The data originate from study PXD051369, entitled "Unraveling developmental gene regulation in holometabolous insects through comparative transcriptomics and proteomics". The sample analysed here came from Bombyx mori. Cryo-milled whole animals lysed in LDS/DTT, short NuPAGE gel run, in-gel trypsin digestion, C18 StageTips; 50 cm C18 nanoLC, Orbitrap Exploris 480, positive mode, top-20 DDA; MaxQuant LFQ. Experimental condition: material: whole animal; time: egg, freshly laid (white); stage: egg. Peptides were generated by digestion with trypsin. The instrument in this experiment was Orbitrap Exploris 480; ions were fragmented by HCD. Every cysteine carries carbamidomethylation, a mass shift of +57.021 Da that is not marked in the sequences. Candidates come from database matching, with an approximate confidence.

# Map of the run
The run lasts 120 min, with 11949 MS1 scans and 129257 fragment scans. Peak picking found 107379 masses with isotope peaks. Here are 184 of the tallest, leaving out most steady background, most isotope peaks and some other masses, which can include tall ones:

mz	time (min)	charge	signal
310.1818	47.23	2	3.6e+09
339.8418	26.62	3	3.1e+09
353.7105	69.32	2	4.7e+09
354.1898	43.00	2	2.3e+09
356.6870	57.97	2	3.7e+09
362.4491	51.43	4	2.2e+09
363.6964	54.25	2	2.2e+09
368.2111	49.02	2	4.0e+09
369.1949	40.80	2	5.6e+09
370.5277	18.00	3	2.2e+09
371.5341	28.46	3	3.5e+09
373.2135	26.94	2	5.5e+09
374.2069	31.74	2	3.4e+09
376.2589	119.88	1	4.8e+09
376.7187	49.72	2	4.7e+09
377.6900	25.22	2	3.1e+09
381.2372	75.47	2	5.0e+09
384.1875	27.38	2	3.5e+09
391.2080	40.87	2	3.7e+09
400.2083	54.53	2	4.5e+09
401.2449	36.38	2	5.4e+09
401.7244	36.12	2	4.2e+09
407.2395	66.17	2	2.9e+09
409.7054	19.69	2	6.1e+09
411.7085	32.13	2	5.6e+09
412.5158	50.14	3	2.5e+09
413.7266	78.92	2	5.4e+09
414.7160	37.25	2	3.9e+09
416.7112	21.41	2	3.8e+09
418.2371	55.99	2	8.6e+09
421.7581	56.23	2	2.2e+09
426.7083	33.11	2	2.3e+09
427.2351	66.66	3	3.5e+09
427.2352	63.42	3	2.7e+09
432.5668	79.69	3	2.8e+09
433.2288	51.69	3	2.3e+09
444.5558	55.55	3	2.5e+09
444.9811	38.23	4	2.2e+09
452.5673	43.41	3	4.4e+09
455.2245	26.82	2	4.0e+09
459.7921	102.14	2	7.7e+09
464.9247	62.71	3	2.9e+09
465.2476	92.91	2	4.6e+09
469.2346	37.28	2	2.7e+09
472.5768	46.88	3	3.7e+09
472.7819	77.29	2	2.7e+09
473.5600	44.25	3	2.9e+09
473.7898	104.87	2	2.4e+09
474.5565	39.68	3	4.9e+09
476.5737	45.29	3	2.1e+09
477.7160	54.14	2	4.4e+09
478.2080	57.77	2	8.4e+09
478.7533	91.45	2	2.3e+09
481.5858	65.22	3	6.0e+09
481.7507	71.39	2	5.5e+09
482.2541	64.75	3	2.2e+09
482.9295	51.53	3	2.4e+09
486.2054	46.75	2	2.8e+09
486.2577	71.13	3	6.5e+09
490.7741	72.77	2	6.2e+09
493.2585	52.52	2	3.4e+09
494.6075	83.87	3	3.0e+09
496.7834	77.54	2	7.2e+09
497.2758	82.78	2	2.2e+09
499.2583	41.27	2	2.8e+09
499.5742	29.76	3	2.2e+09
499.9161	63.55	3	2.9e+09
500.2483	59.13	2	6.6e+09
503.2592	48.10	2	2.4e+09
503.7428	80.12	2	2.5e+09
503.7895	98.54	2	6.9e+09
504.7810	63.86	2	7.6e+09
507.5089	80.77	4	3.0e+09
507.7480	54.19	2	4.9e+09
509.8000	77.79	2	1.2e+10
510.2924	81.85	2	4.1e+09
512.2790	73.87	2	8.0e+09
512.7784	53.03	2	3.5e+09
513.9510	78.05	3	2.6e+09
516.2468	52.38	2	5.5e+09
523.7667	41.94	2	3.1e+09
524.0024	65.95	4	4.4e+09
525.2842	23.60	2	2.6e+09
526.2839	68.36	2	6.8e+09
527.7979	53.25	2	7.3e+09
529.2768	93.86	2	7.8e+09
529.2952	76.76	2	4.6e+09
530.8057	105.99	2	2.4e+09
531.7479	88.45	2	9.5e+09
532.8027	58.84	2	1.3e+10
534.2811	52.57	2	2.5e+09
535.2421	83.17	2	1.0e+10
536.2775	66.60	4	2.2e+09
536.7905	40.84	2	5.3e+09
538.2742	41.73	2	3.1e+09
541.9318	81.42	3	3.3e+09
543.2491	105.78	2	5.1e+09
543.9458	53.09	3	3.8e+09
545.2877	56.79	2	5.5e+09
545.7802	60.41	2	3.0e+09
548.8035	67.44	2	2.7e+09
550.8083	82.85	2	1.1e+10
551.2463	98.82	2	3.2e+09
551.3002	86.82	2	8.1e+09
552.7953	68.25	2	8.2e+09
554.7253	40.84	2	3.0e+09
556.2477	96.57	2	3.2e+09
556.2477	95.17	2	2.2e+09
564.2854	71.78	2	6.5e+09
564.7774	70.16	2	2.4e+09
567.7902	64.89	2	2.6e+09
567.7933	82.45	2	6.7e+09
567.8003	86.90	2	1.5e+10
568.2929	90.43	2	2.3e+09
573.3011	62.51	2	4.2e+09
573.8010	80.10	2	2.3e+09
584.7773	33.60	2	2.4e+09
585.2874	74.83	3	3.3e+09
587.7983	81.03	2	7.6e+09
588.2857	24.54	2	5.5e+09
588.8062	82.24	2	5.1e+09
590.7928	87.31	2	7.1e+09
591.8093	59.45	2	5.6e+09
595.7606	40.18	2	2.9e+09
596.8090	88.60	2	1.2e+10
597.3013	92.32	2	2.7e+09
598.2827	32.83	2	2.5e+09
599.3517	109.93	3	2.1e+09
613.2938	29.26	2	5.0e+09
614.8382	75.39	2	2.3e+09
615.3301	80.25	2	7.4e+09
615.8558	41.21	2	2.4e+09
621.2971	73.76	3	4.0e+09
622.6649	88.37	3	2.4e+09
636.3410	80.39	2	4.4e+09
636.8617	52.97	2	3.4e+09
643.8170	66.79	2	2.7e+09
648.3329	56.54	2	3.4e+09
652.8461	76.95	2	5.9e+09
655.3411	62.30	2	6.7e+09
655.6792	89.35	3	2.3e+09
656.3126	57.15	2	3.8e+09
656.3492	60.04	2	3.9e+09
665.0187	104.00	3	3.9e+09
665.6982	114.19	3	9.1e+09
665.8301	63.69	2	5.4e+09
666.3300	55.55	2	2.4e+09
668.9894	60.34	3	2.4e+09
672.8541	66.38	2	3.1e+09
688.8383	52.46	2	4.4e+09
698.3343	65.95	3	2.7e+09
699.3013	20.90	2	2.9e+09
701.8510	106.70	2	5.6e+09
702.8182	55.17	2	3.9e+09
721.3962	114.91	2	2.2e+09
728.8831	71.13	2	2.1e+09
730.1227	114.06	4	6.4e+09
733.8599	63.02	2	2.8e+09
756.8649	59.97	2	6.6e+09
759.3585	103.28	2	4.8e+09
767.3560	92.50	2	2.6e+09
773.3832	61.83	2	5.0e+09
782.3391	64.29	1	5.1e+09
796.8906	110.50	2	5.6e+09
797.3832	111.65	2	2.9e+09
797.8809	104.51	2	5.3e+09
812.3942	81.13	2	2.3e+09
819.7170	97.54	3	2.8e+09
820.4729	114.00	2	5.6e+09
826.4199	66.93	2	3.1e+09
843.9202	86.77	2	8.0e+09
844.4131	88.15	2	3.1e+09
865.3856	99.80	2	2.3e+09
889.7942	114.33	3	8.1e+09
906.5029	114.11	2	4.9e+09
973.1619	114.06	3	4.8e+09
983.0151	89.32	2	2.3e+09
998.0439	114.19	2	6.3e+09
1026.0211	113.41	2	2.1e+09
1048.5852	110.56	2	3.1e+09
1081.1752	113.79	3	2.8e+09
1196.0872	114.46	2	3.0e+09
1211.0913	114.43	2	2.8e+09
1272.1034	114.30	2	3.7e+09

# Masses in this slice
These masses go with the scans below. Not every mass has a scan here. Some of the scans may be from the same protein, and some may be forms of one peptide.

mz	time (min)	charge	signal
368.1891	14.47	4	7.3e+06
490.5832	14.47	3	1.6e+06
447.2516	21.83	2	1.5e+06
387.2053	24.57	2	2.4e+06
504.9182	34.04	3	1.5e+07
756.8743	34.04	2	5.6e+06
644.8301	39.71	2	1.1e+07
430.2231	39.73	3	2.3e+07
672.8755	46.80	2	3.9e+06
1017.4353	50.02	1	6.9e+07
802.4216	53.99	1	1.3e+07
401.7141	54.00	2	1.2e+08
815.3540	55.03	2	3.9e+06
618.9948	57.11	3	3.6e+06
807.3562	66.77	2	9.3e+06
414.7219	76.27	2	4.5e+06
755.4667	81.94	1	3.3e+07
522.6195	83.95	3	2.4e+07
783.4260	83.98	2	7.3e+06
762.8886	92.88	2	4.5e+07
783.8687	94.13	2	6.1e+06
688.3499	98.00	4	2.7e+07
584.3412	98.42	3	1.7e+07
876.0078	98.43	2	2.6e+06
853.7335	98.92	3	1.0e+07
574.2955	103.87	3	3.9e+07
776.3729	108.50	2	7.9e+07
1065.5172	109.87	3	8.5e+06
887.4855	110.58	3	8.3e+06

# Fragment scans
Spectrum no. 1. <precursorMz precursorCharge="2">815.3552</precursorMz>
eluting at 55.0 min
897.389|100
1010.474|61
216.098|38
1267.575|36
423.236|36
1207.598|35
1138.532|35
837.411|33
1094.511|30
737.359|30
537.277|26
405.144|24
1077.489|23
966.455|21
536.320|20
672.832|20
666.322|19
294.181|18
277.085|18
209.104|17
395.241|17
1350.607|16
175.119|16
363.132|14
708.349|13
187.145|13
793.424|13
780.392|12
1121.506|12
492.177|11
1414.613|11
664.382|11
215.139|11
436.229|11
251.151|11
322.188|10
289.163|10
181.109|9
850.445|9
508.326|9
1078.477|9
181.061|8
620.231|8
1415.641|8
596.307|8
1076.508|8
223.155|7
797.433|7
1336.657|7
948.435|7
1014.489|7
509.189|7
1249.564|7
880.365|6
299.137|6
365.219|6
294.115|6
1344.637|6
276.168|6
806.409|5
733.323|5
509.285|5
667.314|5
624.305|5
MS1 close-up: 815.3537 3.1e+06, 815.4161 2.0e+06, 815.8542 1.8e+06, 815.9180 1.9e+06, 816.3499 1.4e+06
Annotation:
y1+ 175.12
b2+ 216.10
int(M[+15.9949]E) 277.09
y2+ 289.16
b3-CH4SO+ 299.14
b3+ 363.13
int(QM[+15.9949]E) 405.14
y3+ 436.23
b4+ 492.18
y4+ 537.28
b5+ 620.23
y5+ 666.32
b6+ 733.32
y6+ 737.36
y7-NH3+ 880.37
y7+ 897.39
y8+ 1010.47
y9-NH3+ 1121.51
y9+ 1138.53
y10-H2O+ 1249.56
y10+ 1267.58
y11-CH4SO+ 1350.61
y11+ 1414.61
Candidate: SQM[+15.9949]EQICAETFNR [99%]
Protein: 97 kDa heat shock protein (101745384, A0A8R2C6R9)
Apparently also in the isolation window: TLAHLQEGPSSGSAFK, charge 2, m/z 815.41; its peaks: b2+ 215.14, y2+ 294.18, y3+ 365.22, b4+ 423.24, b5+ 536.32, y6+ 596.31, b6+ 664.38, y8+ 780.39, b7+ 793.42, y9+ 837.41, b8+ 850.45, y10+ 966.46, y11+ 1094.51, y12+ 1207.60, b14+ 1336.66

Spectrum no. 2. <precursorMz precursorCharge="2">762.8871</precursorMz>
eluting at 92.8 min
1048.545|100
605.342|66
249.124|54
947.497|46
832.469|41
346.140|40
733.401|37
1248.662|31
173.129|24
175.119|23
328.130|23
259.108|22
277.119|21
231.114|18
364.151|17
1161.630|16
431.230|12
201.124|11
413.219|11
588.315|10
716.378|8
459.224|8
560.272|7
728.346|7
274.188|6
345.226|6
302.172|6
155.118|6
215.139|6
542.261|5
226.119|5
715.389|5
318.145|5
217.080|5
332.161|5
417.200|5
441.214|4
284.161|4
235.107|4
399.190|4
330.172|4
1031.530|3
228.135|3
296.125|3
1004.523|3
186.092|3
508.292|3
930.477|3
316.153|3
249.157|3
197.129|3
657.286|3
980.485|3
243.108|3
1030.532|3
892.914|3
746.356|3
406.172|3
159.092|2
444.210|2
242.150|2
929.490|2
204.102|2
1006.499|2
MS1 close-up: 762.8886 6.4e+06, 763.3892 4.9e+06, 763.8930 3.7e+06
Annotation:
int(SI-CO) 173.13
y1+ 175.12
int(IT-H2O) 197.13
int(SI) 201.12
int(IT) 215.14
int(TD) 217.08
int(QP) 226.12
int(VQ) 228.14
int(FS) 235.11
a2+ 249.12
b2-H2O+ 259.11
y2+ 274.19
b2+ 277.12
int(SIT-H2O) 284.16
int(SIT) 302.17
int(TDV) 316.15
int(PYA) 332.16
y3+ 345.23
b3-H2O+ 346.14
b3+ 364.15
int(SITD) 417.20
int(PYAV) 431.23
int(TDVQ) 444.21
b4-H2O+ 459.22
y4+ 508.29
b5-H2O+ 560.27
y5-NH3+ 588.32
y5+ 605.34
y6-NH3+ 716.38
y6+ 733.40
y7+ 832.47
y8-H2O+ 929.49
y8-NH3+ 930.48
y8+ 947.50
y9-H2O+ 1030.53
y9+ 1048.55
y10+ 1161.63
y11+ 1248.66
Candidate: EFSITDVQPYAVR [99%]
Protein: 97 kDa heat shock protein (101745384, A0A8R2C6R9)

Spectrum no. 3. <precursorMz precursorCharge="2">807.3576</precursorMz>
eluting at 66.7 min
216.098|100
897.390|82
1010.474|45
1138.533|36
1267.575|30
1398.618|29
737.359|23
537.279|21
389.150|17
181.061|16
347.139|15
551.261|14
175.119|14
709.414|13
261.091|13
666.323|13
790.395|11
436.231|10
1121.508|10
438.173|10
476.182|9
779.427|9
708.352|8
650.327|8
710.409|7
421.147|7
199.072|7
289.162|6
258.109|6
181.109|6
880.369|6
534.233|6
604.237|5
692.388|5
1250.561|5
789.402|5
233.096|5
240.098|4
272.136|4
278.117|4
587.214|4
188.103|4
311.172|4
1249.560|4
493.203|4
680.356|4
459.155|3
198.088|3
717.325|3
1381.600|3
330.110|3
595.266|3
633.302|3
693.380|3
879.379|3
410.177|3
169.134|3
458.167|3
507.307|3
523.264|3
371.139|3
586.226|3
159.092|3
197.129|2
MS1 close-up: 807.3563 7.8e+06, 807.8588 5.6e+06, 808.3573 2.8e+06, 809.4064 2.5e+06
Against scan 1, this peptide measures about 16.00 Da lighter. Recurring here: scan 1's y3+, y4+, y5+, y6+, y7+, y8+, y9+ and y10+. Shifted by that mass: scan 1's b3+ to 347.14, b4+ to 476.18, b5+ to 604.24, b6+ to 717.33, y11+ to 1398.62.
Annotation:
y1+ 175.12
a2+ 188.10
b2-H2O+ 198.09
b2-NH3+ 199.07
b2+ 216.10
int(ME-CO) 233.10
int(EQ-H2O) 240.10
int(EQ) 258.11
int(ME) 261.09
y2-NH3+ 272.14
y2+ 289.16
b3-NH3+ 330.11
b3+ 347.14
int(QME-H2O) 371.14
int(QME) 389.15
y3+ 436.23
b4-H2O+ 458.17
b4-NH3+ 459.16
b4+ 476.18
y4+ 537.28
b5-H2O+ 586.23
b5-NH3+ 587.21
b5+ 604.24
y5+ 666.32
b6+ 717.33
y6+ 737.36
y7-H2O+ 879.38
y7-NH3+ 880.37
y7+ 897.39
y8+ 1010.47
y9-NH3+ 1121.51
y9+ 1138.53
y10-H2O+ 1249.56
y10-H2O+ iso1 1250.56
y10+ 1267.58
y11-NH3+ 1381.60
y11+ 1398.62
Candidate: SQMEQICAETFNR [99%]
Protein: 97 kDa heat shock protein (101745384, A0A8R2C6R9)

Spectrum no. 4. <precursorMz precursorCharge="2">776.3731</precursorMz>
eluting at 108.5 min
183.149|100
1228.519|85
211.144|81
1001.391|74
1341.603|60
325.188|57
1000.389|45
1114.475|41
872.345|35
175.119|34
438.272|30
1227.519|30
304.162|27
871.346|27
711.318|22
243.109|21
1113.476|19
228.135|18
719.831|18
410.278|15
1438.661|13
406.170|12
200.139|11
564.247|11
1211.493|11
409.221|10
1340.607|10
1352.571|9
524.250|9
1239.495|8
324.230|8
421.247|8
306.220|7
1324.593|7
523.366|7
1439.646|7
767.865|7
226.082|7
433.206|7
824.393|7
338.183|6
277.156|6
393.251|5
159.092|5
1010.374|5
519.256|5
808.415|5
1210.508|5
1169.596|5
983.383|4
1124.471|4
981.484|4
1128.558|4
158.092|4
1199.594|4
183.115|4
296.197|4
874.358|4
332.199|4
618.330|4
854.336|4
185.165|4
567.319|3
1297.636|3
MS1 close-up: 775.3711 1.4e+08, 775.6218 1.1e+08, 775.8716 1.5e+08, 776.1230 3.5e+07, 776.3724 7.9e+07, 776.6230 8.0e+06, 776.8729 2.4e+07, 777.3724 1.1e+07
Annotation:
y1-NH3+ 158.09
y1+ 175.12
a2+ 183.15
int(LN-CO) 200.14
b2+ 211.14
int(LN) 228.14
y2+ 304.16
b3-H2O+ 306.22
b3+ 324.23
int(PLN) 325.19
a4+ 410.28
b4-NH3+ 421.25
y3+ 433.21
b4+ 438.27
y4+ 564.25
int(PLNIE) 567.32
y5+ 711.32
y6+ 871.35
y6+ iso1 872.35
y7+ 1000.39
y7+ iso1 1001.39
y8+ 1113.48
y8+ iso1 1114.48
y9+ 1227.52
y9+ iso1 1228.52
y10+ 1340.61
y10+ iso1 1341.60
Candidate: LPLNIECFMEER with an M+1 precursor [99%]
Protein: 97 kDa heat shock protein (101745384, A0A8R2C6R9)

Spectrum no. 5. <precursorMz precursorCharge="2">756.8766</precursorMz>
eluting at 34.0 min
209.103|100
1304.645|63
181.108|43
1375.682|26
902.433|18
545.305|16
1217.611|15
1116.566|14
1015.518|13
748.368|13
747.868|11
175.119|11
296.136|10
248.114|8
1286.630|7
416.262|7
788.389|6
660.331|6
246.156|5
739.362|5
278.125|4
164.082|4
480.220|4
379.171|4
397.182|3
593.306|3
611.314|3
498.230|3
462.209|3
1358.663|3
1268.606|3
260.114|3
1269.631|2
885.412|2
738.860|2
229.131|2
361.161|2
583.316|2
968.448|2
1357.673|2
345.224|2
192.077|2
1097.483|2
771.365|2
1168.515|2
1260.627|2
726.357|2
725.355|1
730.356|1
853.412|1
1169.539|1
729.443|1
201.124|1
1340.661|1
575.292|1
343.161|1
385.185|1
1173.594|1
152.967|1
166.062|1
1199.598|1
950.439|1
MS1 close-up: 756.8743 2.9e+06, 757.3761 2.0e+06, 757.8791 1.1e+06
Annotation:
y1+ 175.12
a2+ 181.11
b2+ 209.10
y2-NH3+ 229.13
y2+ 246.16
b3-H2O+ 278.13
b3+ 296.14
y3+ 345.22
b4-H2O+ 379.17
b4+ 397.18
y4+ 416.26
b5-H2O+ 480.22
b5+ 498.23
y5+ 545.31
a6+ 583.32
b6-H2O+ 593.31
b6+ 611.31
y6+ 660.33
b7+ 725.36
p-H2O++ 747.87
p-H2O++ iso1 748.37
y7-NH3+ 771.37
y7+ 788.39
b8+ 853.41
y8-NH3+ 885.41
y8+ 902.43
b9-H2O+ 950.44
b9+ 968.45
y9+ 1015.52
b10+ 1097.48
y10+ 1116.57
b11+ 1168.52
y11-H2O+ 1199.60
y11+ 1217.61
y12-H2O+ 1286.63
y12+ 1304.65
y13-H2O+ 1357.67
y13-NH3+ 1358.66
y13+ 1375.68
Candidate: HASTTLNQDEAVAR [99%]
Protein: 97 kDa heat shock protein (101745384, A0A8R2C6R9)

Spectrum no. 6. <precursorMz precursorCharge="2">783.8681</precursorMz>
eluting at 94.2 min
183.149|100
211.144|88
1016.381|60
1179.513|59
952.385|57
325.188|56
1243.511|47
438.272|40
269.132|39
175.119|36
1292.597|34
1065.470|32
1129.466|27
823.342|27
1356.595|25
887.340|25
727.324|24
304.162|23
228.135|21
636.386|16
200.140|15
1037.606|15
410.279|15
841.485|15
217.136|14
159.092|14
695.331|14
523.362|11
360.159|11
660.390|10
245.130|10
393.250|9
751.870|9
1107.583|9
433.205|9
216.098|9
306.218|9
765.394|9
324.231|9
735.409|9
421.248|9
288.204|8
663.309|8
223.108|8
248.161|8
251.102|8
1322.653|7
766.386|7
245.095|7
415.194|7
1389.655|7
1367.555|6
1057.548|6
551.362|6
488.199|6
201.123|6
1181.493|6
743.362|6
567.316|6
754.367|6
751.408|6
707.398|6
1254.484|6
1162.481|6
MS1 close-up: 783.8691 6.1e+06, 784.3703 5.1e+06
Annotation:
y1+ 175.12
a2+ 183.15
int(LN-CO) 200.14
b2+ 211.14
int(LN) 228.14
y2+ 304.16
b3-H2O+ 306.22
b3+ 324.23
int(PLN) 325.19
a4+ 410.28
y3-H2O+ 415.19
b4-NH3+ 421.25
y3+ 433.21
b4+ 438.27
int(PLNIE) 567.32
y5-CH4SO+ 663.31
y11-CH4SO++ 695.33
y11++ 727.32
p-CH4SO++ 751.87
y6-CH4SO+ 823.34
y6+ 887.34
y7-CH4SO+ 952.39
y7+ 1016.38
y8-CH4SO+ 1065.47
y8+ 1129.47
y9-CH4SO+ 1179.51
y9+ 1243.51
y10-CH4SO+ 1292.60
y10+ 1356.60
y11-CH4SO+ 1389.66
Candidate: LPLNIECFM[+15.9949]EER [99%]
Protein: 97 kDa heat shock protein (101745384, A0A8R2C6R9)

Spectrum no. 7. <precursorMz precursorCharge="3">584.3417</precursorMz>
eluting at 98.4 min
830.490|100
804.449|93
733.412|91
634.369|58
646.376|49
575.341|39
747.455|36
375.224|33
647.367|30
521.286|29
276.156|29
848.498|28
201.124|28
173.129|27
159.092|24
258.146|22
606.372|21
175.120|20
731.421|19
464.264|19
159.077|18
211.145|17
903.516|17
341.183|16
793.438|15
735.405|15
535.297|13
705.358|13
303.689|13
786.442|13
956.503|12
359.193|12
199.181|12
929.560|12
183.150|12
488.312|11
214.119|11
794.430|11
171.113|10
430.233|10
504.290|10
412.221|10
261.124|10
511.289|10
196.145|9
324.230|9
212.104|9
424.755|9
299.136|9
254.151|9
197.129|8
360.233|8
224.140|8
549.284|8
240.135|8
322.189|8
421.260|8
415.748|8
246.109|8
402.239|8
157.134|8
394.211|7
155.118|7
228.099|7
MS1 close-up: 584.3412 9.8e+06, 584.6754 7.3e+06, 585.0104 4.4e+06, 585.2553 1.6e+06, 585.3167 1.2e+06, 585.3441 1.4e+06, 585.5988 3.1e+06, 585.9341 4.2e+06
Annotation:
int(AS) 159.08
int(GI) 171.11
int(TV-CO) 173.13
int(TV) 201.12
b2+ 214.12
int(SAS-H2O) 228.10
int(SAS) 246.11
y2-H2O+ 258.15
y2+ 276.16
int(TVAS) 359.19
y3+ 375.22
y8-NH3++ 394.21
b8-H2O++ 415.75
int(IHGI) 421.26
b8++ 424.76
b4+ 464.26
y4+ 488.31
b5+ 521.29
y5+ 575.34
a6+ 606.37
b6+ 634.37
y6+ 646.38
y7+ 733.41
b7+ 747.46
y8-H2O+ 786.44
y8+ 804.45
b8-H2O+ 830.49
b8+ 848.50
y9+ 903.52
b9-H2O+ 929.56
Candidate: VNIHGIITVASASLVEK [99%]
Protein: 97 kDa heat shock protein (101745384, A0A8R2C6R9)

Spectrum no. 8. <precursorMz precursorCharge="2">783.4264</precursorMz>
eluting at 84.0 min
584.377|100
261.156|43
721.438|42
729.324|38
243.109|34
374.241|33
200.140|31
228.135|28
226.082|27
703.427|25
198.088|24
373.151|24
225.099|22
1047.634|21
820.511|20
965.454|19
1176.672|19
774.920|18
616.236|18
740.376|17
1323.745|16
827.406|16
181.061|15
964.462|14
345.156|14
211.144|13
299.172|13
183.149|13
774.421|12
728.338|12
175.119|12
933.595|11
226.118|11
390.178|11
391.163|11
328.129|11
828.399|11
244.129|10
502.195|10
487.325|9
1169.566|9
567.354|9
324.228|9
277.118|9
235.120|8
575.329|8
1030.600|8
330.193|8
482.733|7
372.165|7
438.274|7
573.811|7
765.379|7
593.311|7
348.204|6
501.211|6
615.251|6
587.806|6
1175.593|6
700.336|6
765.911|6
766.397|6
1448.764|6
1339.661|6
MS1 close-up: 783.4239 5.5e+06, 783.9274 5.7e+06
Annotation:
int(PI-CO) 183.15
int(NL-CO) 200.14
int(PI) 211.14
b2-H2O+ 225.10
b2-NH3+ 226.08
int(NL) 228.14
int(HP) 235.12
b2+ 243.11
y2-NH3+ 244.13
y2+ 261.16
int(FE) 277.12
int(PIL) 324.23
int(HPI) 348.20
b3-H2O+ 372.17
b3-NH3+ 373.15
y3+ 374.24
b3+ 390.18
int(NFE) 391.16
int(PILN) 438.27
b8-H2O++ 482.73
y4+ 487.33
b4-H2O+ 501.21
b4-NH3+ 502.20
y5-NH3+ 567.35
y5+ 584.38
b10-H2O++ 587.81
b5-H2O+ 615.25
b5-NH3+ 616.24
y6+ 721.44
b6-H2O+ 728.34
b6-NH3+ 729.32
p-H2O++ 774.42
p-NH3++ 774.92
y7+ 820.51
b7-H2O+ 827.41
y8+ 933.60
b8-H2O+ 964.46
b8-NH3+ 965.45
y9-NH3+ 1030.60
y9+ 1047.63
b10-NH3+ 1175.59
y10+ 1176.67
y11+ 1323.75
Candidate: QNFENLVHPILNK [99%]
Protein: 97 kDa heat shock protein (101745384, A0A8R2C6R9)

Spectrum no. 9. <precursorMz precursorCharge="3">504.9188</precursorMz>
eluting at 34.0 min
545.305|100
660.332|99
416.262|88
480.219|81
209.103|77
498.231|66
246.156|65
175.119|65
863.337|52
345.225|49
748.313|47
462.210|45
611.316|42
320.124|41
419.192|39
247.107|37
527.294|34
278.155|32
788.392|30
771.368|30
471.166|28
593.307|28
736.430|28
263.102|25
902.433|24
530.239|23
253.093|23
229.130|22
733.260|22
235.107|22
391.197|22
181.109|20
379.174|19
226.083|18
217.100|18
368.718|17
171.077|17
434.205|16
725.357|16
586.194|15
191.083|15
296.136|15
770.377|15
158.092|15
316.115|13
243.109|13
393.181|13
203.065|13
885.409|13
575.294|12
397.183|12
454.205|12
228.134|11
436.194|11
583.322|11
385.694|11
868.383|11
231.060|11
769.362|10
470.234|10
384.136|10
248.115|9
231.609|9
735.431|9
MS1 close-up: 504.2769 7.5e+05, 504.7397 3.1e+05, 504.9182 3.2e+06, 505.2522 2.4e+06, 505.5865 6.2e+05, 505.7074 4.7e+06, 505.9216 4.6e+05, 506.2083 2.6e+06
The same neutral mass as scan 5, in a different charge state and at about the same time. Recurring here: scan 5's y1+, y2+, y3+, y4+, y5+, y6+, y7+ and y8+.
Annotation:
y1-NH3+ 158.09
y1+ 175.12
a2+ 181.11
b2+ 209.10
int(LN) 228.13
y2-NH3+ 229.13
int(NQ) 243.11
y2+ 246.16
b3+ 296.14
int(DEA) 316.12
y3+ 345.23
b4-H2O+ 379.17
y7-H2O++ 385.69
b4+ 397.18
y4+ 416.26
a5+ 470.23
b5-H2O+ 480.22
b5+ 498.23
y5-H2O+ 527.29
y5+ 545.31
a6+ 583.32
b6-H2O+ 593.31
b6+ 611.32
y6+ 660.33
b7+ 725.36
y7-H2O+ 770.38
y7-NH3+ 771.37
y7+ 788.39
y8-NH3+ 885.41
y8+ 902.43
Candidate: HASTTLNQDEAVAR [99%]
Protein: 97 kDa heat shock protein (101745384, A0A8R2C6R9)
Apparently also in the isolation window: FDSMHDMK, charge 2, m/z 505.71; its peaks: b2+ 263.10, y2+ 278.16, y3+ 393.18, y4+ 530.24, b6+ 733.26, y6+ 748.31, y7+ 863.34

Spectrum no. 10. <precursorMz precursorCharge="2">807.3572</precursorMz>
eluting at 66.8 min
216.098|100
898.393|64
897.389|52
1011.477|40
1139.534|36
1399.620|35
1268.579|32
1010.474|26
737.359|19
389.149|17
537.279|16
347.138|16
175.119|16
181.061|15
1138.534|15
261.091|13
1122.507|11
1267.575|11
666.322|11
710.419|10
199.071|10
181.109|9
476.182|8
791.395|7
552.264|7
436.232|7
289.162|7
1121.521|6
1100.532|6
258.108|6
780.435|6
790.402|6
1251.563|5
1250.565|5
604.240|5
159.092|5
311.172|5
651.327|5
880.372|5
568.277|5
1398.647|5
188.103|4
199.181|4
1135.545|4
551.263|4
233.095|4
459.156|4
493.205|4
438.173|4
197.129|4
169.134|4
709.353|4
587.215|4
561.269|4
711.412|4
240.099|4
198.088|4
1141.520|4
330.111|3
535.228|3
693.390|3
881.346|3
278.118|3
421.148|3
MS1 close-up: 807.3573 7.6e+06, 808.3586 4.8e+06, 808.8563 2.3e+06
Same precursor as scan 3 and at about the same time. The peaks in common include scan 3's y3+, y4+, y5+, y6+, y7+, y8+, y9+ and y10+.
Annotation:
y1+ 175.12
a2+ 188.10
b2-H2O+ 198.09
b2-NH3+ 199.07
b2+ 216.10
int(ME-CO) 233.10
int(EQ-H2O) 240.10
int(EQ) 258.11
int(ME) 261.09
y2+ 289.16
b3-NH3+ 330.11
b3+ 347.14
int(QME) 389.15
y3+ 436.23
b4-NH3+ 459.16
b4+ 476.18
y4+ 537.28
b5-NH3+ 587.22
b5+ 604.24
y5+ 666.32
y6+ 737.36
y7-NH3+ 880.37
y7+ 897.39
y8+ 1010.47
y9+ 1138.53
y10+ 1267.58
Candidate: SQMEQICAETFNR [99%]
Protein: 97 kDa heat shock protein (101745384, A0A8R2C6R9)

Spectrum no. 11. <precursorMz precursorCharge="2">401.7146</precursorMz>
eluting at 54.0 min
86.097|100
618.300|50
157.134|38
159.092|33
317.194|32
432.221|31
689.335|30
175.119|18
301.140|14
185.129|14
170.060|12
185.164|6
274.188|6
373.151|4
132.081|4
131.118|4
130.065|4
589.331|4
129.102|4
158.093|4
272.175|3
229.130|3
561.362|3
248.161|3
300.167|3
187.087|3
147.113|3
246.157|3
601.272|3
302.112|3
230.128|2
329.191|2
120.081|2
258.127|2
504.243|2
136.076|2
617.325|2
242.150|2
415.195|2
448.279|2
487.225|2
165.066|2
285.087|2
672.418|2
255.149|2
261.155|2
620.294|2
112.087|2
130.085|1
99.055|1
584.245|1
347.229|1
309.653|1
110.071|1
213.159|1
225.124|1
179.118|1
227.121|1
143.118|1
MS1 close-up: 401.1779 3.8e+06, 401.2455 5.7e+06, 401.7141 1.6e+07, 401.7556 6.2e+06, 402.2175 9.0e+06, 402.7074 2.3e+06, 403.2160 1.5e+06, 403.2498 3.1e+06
Annotation:
immonium L/I 86.10
immonium R-NH3 112.09
a2+ 157.13
y1-NH3+ 158.09
immonium W 159.09
y1+ 175.12
b2+ 185.13
y2-NH3+ 229.13
y2+ 246.16
y3-NH3+ 300.17
y5-NH3++ 301.14
int(WD) 302.11
y5++ 309.65
y3+ 317.19
int(AWD) 373.15
y4-NH3+ 415.20
y4+ 432.22
y5-NH3+ 601.27
y5+ 618.30
y6+ 689.34
Candidate: LAWDAAR [99%]
Protein: 97 kDa heat shock protein (101745384, A0A8R2C6R9)

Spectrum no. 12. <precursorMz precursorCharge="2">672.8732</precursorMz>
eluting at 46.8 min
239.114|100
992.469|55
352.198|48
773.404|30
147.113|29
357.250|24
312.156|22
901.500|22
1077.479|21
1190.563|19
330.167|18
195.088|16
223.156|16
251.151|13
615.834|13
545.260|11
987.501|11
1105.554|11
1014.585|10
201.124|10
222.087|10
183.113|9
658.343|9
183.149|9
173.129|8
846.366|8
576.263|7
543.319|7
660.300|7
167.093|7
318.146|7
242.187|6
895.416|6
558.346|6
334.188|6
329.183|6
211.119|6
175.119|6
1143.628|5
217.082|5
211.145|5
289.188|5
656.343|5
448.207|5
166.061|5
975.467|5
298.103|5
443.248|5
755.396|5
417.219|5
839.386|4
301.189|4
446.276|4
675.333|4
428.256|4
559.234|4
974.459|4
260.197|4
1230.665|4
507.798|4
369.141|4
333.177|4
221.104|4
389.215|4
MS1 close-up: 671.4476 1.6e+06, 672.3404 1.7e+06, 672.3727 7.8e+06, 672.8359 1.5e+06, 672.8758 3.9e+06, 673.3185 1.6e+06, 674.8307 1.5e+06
Annotation:
y1+ 147.11
a2+ 173.13
b2-H2O+ 183.11
b2+ 201.12
y2-H2O+ 242.19
y2+ 260.20
b3-H2O+ 312.16
b3+ 330.17
y3+ 357.25
b4+ 443.25
y9++ 507.80
y5+ 543.32
y11++ 615.83
y7-H2O+ 755.40
y7+ 773.40
y8+ 901.50
b9+ 987.50
y9+ 1014.59
y10+ 1143.63
y11+ 1230.67
Candidate: LSELKTEGEPIK with an M+1 precursor [99%]
Protein: 97 kDa heat shock protein (101745384, A0A8R2C6R9)

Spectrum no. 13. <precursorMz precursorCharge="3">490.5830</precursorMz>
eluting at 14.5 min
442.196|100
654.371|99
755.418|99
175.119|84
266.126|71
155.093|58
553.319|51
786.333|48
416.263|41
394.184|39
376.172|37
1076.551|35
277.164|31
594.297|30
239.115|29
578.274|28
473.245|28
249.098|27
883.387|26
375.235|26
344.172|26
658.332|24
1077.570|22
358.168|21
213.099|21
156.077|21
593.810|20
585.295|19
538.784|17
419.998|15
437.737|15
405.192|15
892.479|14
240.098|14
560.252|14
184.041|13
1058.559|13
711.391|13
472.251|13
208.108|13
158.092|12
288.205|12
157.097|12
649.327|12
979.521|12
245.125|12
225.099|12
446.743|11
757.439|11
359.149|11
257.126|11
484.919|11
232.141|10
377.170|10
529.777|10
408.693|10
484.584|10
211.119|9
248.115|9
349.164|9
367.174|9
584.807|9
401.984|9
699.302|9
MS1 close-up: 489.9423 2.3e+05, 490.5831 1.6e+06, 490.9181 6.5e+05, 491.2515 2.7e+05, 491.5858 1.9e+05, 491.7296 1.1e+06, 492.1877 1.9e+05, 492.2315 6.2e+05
Annotation:
y1-NH3+ 158.09
y1+ 175.12
int(HT-CO) 211.12
int(SH) 225.10
int(HT) 239.12
b2-H2O+ 248.12
b2-NH3+ 249.10
int(QQ) 257.13
b2+ 266.13
y4++ 277.16
y2+ 288.21
b6-H2O++ 349.16
b6++ 358.17
int(THQ) 367.17
b3-H2O+ 376.17
b3+ 394.18
b7++ 408.69
y3+ 416.26
y7-H2O++ 437.74
y7++ 446.74
p-H2O+++ 484.58
p-H2O+++ iso1 484.92
y9-H2O++ 529.78
y9++ 538.78
y4+ 553.32
b5+ 578.27
y10-H2O++ 593.81
y10-NH3++ 594.30
y5+ 654.37
y11-NH3++ 658.33
y6+ 755.42
y7+ 892.48
y9-H2O+ 1058.56
Candidate: HQQPSHTTHQIR [99%]
Protein: 97 kDa heat shock protein (101745384, A0A8R2C6R9)

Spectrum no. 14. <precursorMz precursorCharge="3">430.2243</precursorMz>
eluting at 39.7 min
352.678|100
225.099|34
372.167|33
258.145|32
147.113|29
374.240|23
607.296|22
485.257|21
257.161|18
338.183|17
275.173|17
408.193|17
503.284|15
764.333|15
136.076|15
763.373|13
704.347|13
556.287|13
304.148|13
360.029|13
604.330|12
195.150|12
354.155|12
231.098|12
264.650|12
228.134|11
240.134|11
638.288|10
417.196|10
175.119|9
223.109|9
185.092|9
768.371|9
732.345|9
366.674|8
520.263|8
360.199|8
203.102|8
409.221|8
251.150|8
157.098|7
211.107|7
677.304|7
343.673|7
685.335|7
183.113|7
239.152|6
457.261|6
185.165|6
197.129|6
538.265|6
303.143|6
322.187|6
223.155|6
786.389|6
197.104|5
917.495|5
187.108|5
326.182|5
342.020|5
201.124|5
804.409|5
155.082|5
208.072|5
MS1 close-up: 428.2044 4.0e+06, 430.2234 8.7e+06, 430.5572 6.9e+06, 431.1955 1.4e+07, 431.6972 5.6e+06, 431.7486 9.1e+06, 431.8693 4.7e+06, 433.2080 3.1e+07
Annotation:
y1+ 147.11
y2-H2O+ 257.16
y2-NH3+ 258.15
y2+ 275.17
int(HLA) 322.19
int(SHL) 338.18
b3-H2O+ 354.16
b3+ 372.17
y3+ 374.24
int(SHLA) 409.22
b4+ 485.26
y4+ 503.28
b5+ 556.29
y5+ 604.33
b6+ 685.34
b7-H2O+ 768.37
y7+ 804.41
y8+ 917.50
Candidate: FSHLAETEVQK [99%]
Protein: 97 kDa heat shock protein (101745384, A0A8R2C6R9)

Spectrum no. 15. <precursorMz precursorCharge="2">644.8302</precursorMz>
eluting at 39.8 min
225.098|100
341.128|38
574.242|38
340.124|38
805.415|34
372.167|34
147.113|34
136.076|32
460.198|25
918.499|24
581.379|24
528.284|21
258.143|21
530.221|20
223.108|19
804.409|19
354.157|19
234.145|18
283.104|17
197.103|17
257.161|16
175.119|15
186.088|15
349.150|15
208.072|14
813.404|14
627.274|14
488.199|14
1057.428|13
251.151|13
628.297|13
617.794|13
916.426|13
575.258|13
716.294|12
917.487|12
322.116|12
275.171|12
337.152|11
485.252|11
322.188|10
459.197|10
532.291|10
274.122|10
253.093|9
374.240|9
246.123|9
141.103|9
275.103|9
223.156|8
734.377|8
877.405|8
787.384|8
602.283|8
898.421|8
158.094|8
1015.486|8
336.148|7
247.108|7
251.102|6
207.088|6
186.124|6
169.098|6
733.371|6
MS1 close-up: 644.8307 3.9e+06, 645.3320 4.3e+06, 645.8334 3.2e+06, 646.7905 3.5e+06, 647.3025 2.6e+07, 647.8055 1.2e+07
The same neutral mass as scan 14, at another charge and at about the same time. Recurring here: that scan's b3+, b4+, y1+, y2+, y3+, y7+ and y8+.
Annotation:
y1+ 147.11
y2-H2O+ 257.16
y2-NH3+ 258.14
y2+ 275.17
b3-H2O+ 354.16
b3+ 372.17
y3+ 374.24
b4+ 485.25
y6+ 733.37
y7-NH3+ 787.38
y7+ 804.41
y8+ 917.49
Candidate: FSHLAETEVQK [99%]
Protein: 97 kDa heat shock protein (101745384, A0A8R2C6R9)

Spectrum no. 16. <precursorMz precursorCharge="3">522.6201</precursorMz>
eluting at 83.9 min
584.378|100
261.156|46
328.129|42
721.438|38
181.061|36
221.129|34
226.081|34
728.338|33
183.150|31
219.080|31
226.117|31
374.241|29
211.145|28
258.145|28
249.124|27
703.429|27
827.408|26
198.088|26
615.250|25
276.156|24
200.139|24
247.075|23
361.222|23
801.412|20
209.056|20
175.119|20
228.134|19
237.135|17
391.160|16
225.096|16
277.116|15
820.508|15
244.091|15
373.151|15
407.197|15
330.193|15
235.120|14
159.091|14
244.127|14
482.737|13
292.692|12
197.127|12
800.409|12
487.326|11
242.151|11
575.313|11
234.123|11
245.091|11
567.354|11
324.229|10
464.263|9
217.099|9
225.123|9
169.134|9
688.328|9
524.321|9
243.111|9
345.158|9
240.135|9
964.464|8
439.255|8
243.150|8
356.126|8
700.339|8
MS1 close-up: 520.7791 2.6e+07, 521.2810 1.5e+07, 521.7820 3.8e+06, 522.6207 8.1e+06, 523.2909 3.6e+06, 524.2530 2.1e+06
The same neutral mass as scan 8, at another charge and at about the same time. Recurring here: scan 8's b2+, y2+, y3+, y4+, y5+, y6+ and y7+.
Annotation:
b2-H2O+ 225.10
b2-NH3+ 226.08
b2+ 243.11
y2-NH3+ 244.13
y2+ 261.16
y5++ 292.69
int(PIL) 324.23
y6++ 361.22
b3-NH3+ 373.15
y3+ 374.24
int(NFE) 391.16
int(NLVH) 464.26
b8-H2O++ 482.74
y4+ 487.33
y9++ 524.32
y5-NH3+ 567.35
y5+ 584.38
b5-H2O+ 615.25
y6+ 721.44
b6-H2O+ 728.34
y7+ 820.51
b7-H2O+ 827.41
b8-H2O+ 964.46
Candidate: QNFENLVHPILNK [99%]
Protein: 97 kDa heat shock protein (101745384, A0A8R2C6R9)

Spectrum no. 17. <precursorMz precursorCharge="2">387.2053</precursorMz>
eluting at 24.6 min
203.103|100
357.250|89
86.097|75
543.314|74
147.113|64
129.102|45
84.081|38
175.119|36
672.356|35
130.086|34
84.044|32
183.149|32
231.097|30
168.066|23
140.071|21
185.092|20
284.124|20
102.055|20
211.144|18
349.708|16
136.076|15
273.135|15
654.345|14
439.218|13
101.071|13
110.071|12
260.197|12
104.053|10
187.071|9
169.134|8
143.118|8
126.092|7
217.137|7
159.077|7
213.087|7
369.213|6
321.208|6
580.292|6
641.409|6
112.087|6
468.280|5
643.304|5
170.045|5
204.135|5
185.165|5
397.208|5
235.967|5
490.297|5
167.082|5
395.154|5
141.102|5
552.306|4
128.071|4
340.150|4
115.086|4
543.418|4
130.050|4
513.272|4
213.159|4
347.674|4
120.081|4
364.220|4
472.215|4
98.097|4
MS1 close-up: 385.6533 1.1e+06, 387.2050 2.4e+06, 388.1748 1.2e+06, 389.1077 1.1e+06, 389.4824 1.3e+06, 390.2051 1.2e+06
Annotation:
immonium E-H2O 84.04
immonium K-NH3 84.08
immonium L/I 86.10
immonium E 102.06
y1-H2O+ 129.10
y1-NH3+ 130.09
y1+ 147.11
int(EG-CO) 159.08
int(PI-CO) 183.15
int(EG) 187.07
a2+ 203.10
int(PI) 211.14
b2-H2O+ 213.09
b2+ 231.10
y2+ 260.20
int(GEP) 284.12
y3+ 357.25
int(GEPI) 397.21
y4-H2O+ 468.28
y5+ 543.31
y6-H2O+ 654.35
y6+ 672.36
Candidate: TEGEPIK [99%]
Protein: 97 kDa heat shock protein (101745384, A0A8R2C6R9)

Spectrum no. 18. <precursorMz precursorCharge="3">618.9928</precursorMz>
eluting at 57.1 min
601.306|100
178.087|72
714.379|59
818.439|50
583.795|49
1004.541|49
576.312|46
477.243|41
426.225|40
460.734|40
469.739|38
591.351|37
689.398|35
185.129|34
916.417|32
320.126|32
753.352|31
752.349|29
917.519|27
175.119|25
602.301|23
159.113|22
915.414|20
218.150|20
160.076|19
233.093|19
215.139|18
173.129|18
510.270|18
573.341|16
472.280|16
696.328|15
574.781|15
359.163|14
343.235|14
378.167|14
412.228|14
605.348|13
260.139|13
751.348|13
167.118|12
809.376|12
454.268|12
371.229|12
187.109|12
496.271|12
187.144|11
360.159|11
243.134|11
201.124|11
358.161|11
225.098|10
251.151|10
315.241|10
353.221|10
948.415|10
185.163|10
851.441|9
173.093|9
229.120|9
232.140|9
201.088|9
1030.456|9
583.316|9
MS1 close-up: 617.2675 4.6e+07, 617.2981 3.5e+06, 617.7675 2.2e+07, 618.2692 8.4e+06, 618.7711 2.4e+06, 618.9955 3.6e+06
Annotation:
y1+ 175.12
int(EDI) 358.16
b7++ 426.23
b8-H2O++ 460.73
b8++ 469.74
y5+ 477.24
b9-H2O++ 510.27
y6+ 576.31
b10++ 583.80
y7+ 689.40
b6+ 714.38
y8+ 818.44
b7+ 851.44
y10+ 1004.54
Candidate: LRSEDIHSVEIVGGSTR [99%]
Protein: 97 kDa heat shock protein (101745384, A0A8R2C6R9)

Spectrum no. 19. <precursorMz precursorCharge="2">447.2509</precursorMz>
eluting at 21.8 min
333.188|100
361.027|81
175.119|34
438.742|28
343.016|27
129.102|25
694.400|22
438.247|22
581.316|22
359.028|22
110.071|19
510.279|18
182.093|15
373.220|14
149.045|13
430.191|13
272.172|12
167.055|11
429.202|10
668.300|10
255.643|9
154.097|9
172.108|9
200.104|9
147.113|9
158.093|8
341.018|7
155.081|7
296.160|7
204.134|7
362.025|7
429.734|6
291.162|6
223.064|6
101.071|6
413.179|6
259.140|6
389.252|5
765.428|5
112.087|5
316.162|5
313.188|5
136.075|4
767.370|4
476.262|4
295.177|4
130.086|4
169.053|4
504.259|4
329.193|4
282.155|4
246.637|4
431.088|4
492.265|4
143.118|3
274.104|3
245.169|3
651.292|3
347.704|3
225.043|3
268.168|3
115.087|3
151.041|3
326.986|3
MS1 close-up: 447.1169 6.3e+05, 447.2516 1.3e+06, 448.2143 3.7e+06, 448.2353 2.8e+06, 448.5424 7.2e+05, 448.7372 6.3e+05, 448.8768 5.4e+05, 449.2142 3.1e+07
Annotation:
a1+ 101.07
immonium H 110.07
immonium R-NH3 112.09
y1-NH3+ 158.09
a2+ 172.11
y1+ 175.12
b2-H2O+ 182.09
b2+ 200.10
y4-H2O++ 246.64
y4++ 255.64
y2+ 272.17
y5-H2O++ 282.16
y5++ 291.16
b3-H2O+ 295.18
b3-NH3+ 296.16
b3+ 313.19
y6++ 347.70
y3+ 373.22
p-H2O++ 438.25
p-NH3++ 438.74
y4-H2O+ 492.27
b5-NH3+ 504.26
y4+ 510.28
y5+ 581.32
y6+ 694.40
Candidate: QALAHTPR [99%]
Protein: 97 kDa heat shock protein (101745384, A0A8R2C6R9)

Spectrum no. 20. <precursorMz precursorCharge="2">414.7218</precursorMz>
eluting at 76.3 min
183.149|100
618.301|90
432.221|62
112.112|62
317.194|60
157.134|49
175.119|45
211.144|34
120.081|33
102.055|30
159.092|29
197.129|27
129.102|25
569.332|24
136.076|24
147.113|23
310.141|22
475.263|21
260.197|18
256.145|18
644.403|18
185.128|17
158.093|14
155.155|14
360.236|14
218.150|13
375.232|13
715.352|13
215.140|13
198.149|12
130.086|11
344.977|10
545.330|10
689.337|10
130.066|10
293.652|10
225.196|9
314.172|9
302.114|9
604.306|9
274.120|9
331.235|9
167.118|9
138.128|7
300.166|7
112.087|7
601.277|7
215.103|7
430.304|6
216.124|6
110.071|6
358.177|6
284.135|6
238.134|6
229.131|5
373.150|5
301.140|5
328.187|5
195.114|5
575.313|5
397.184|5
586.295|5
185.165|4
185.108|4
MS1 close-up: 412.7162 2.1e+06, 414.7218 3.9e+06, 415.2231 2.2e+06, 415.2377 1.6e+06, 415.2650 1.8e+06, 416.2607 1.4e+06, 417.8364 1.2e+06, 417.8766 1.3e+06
Relative to scan 11, the neutral mass is about 26.01 Da heavier. The peaks in common include that scan's y1+, y3+, y4+, y5+ and y6+. Moved by the same mass: scan 11's b2+ to 211.14.
Annotation:
immonium R-NH3 112.09
a1+ 112.11
y1-NH3+ 158.09
immonium W 159.09
y1+ 175.12
a2+ 183.15
b2+ 211.14
y2-NH3+ 229.13
int(WD-CO) 274.12
y3-NH3+ 300.17
y5-NH3++ 301.14
int(WD) 302.11
y3+ 317.19
int(AWD) 373.15
y4+ 432.22
y5-NH3+ 601.28
y5+ 618.30
y6+ 689.34
Candidate: [+26.0157]-LAWDAAR [80%] / something unlisted [20%]
Protein: 97 kDa heat shock protein (101745384, A0A8R2C6R9), if the peptide is right

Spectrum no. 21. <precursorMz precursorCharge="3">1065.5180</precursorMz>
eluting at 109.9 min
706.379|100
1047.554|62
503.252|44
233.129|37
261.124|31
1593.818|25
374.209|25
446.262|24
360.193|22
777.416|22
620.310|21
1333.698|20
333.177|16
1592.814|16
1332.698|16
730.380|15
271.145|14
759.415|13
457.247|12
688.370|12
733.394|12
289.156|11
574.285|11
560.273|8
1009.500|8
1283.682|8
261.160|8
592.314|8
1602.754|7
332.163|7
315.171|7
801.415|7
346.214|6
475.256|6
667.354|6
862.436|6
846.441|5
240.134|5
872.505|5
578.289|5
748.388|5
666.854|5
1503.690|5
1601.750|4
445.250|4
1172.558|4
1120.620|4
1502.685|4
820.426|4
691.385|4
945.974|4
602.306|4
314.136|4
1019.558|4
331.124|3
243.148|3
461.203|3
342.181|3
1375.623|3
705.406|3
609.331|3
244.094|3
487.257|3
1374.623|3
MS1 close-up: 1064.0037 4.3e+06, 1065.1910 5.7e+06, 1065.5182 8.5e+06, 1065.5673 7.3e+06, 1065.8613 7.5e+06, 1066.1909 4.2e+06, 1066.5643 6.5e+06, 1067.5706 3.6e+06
Annotation:
b2-H2O+ 240.13
y11++ 666.85
y11++ iso1 667.35
b6+ 688.37
y12++ 748.39
y6+ 759.42
b8+ 846.44
y7+ 872.51
b9+ 1009.50
y8+ 1019.56
y9+ 1120.62
b10+ 1172.56
y11+ 1332.70
y11+ iso1 1333.70
b12+ 1374.62
b12+ iso1 1375.62
b13+ 1502.69
b13+ iso1 1503.69
y13+ 1592.81
y13+ iso1 1593.82
b14+ 1601.75
b14+ iso1 1602.75
Candidate: KEPFSVSAYYSDQVPYPDTFIGQWQIK with an M+1 precursor [75%] / KEPFSVSAYYSDQ[+0.9840]VPYPDTFIGQWQIK [10%]
A deamidated peptide is hard to tell from a heavier isotope of the unmodified one.
Protein: 97 kDa heat shock protein (101745384, A0A8R2C6R9)

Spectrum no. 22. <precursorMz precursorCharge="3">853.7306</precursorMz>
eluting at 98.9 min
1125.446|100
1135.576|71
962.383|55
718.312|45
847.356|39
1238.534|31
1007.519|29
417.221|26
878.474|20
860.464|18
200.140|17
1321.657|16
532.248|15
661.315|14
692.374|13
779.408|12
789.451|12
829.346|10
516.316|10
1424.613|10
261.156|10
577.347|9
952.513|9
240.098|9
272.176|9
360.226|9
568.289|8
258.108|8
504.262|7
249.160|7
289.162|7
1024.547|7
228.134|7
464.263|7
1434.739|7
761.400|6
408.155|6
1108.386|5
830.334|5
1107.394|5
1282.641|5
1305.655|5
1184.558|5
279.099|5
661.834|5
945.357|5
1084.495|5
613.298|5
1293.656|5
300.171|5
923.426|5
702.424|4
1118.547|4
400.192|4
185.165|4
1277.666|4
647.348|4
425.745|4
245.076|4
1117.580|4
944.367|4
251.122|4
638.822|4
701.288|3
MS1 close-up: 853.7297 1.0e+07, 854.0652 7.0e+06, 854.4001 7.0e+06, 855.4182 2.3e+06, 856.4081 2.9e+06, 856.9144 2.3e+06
Annotation:
a2+ 185.17
int(EQ-H2O) 240.10
int(DE) 245.08
int(EQ) 258.11
int(WL-CO) 272.18
int(YD) 279.10
y2+ 289.16
int(WL) 300.17
y3-NH3+ 400.19
y3+ 417.22
b4+ 464.26
b9++ 504.26
y4+ 532.25
b10++ 568.29
b5+ 577.35
b6+ 692.37
y6-NH3+ 701.29
y6+ 718.31
b7-H2O+ 761.40
b7+ 779.41
y7-H2O+ 829.35
y7-NH3+ 830.33
y7+ 847.36
b8-H2O+ 860.46
b8+ 878.47
y8-H2O+ 944.37
y8-NH3+ 945.36
y8+ 962.38
b9+ 1007.52
b10-NH3+ 1118.55
y9+ 1125.45
b10+ 1135.58
y10+ 1238.53
a11+ 1293.66
b11+ 1321.66
y11+ 1424.61
b12+ 1434.74
Candidate: LVNHLDSVEQWLYDEGEDQNR [99%]
Protein: 97 kDa heat shock protein (101745384, A0A8R2C6R9)
Apparently also in the isolation window: NIDGNVGFMDTLSNQYSSVGVVNK, charge 3, m/z 853.41; its peaks: b2+ 228.13, y2+ 261.16, y3+ 360.23, y5+ 516.32, b6+ 613.30, y8+ 789.45, y9+ 952.51

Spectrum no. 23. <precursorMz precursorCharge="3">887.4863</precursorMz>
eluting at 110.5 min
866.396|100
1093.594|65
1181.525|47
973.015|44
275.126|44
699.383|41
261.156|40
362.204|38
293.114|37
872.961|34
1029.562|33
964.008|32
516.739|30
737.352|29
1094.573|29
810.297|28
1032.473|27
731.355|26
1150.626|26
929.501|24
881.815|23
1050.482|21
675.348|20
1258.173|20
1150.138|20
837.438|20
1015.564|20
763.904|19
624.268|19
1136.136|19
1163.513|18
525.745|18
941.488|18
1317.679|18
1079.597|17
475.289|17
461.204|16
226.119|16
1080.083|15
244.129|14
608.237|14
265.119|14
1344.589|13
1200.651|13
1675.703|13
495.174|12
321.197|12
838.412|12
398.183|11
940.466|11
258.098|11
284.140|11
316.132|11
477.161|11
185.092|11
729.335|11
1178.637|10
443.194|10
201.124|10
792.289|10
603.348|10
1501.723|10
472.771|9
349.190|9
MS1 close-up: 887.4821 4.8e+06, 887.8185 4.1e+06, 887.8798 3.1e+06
Annotation:
int(PGA) 226.12
y2-NH3+ 244.13
y2+ 261.16
y3+ 362.20
b7++ 472.77
y4+ 475.29
y5+ 603.35
b5+ 675.35
b12++ 699.38
b13++ 763.90
b14++ 837.44
b15++ 872.96
p-NH3+++ 881.82
b16++ 929.50
b17-H2O++ 964.01
b17++ 973.02
b18++ 1029.56
b19++ 1093.59
b20++ 1150.14
b21++ 1200.65
Candidate: RLEFELRPGALDEFALSIQLTNK [99%]
Protein: 97 kDa heat shock protein (101745384, A0A8R2C6R9)

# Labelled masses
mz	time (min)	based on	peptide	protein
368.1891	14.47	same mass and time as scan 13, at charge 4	HQQPSHTTHQIR	97 kDa heat shock protein (A0A8R2C6R9)
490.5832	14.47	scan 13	HQQPSHTTHQIR	97 kDa heat shock protein (A0A8R2C6R9)
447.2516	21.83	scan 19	QALAHTPR	97 kDa heat shock protein (A0A8R2C6R9)
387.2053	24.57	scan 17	TEGEPIK	97 kDa heat shock protein (A0A8R2C6R9)
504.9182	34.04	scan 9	HASTTLNQDEAVAR	97 kDa heat shock protein (A0A8R2C6R9)
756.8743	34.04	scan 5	HASTTLNQDEAVAR	97 kDa heat shock protein (A0A8R2C6R9)
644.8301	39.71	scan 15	FSHLAETEVQK	97 kDa heat shock protein (A0A8R2C6R9)
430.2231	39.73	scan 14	FSHLAETEVQK	97 kDa heat shock protein (A0A8R2C6R9)
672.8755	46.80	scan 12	LSELKTEGEPIK with an M+1 precursor	97 kDa heat shock protein (A0A8R2C6R9)
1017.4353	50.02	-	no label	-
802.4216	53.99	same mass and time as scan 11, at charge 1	LAWDAAR	97 kDa heat shock protein (A0A8R2C6R9)
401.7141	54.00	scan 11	LAWDAAR	97 kDa heat shock protein (A0A8R2C6R9)
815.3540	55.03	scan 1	SQM[+15.9949]EQICAETFNR	97 kDa heat shock protein (A0A8R2C6R9)
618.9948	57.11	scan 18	LRSEDIHSVEIVGGSTR	97 kDa heat shock protein (A0A8R2C6R9)
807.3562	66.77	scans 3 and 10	SQMEQICAETFNR	97 kDa heat shock protein (A0A8R2C6R9)
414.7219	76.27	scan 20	[+26.0157]-LAWDAAR (uncertain)	97 kDa heat shock protein (A0A8R2C6R9), if the peptide is right
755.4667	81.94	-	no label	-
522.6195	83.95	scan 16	QNFENLVHPILNK	97 kDa heat shock protein (A0A8R2C6R9)
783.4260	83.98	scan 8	QNFENLVHPILNK	97 kDa heat shock protein (A0A8R2C6R9)
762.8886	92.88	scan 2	EFSITDVQPYAVR	97 kDa heat shock protein (A0A8R2C6R9)
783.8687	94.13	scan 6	LPLNIECFM[+15.9949]EER	97 kDa heat shock protein (A0A8R2C6R9)
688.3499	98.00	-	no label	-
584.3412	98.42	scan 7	VNIHGIITVASASLVEK	97 kDa heat shock protein (A0A8R2C6R9)
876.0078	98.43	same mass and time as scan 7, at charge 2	VNIHGIITVASASLVEK	97 kDa heat shock protein (A0A8R2C6R9)
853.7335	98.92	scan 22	LVNHLDSVEQWLYDEGEDQNR	97 kDa heat shock protein (A0A8R2C6R9)
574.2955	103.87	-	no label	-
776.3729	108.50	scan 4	LPLNIECFMEER with an M+1 precursor	97 kDa heat shock protein (A0A8R2C6R9)
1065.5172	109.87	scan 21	KEPFSVSAYYSDQVPYPDTFIGQWQIK with an M+1 precursor (uncertain)	97 kDa heat shock protein (A0A8R2C6R9)
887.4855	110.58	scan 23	RLEFELRPGALDEFALSIQLTNK	97 kDa heat shock protein (A0A8R2C6R9)

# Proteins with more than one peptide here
- Scans 1, 2, 3, 4, 5, 6, 7, 8, 9, 10, 11, 12, 13, 14, 15, 16, 17, 18, 19, 21, 22 and 23: 16 peptides of 97 kDa heat shock protein (101745384, A0A8R2C6R9). These scans cover residues 287-298, 307-319, 333-349, 364-377, 394-413, 439-465, 484-500, 665-685, 692-703, 706-728, 740-750, 767-786 and 790-802 of its 840 residues. Scan 20 may belong here too.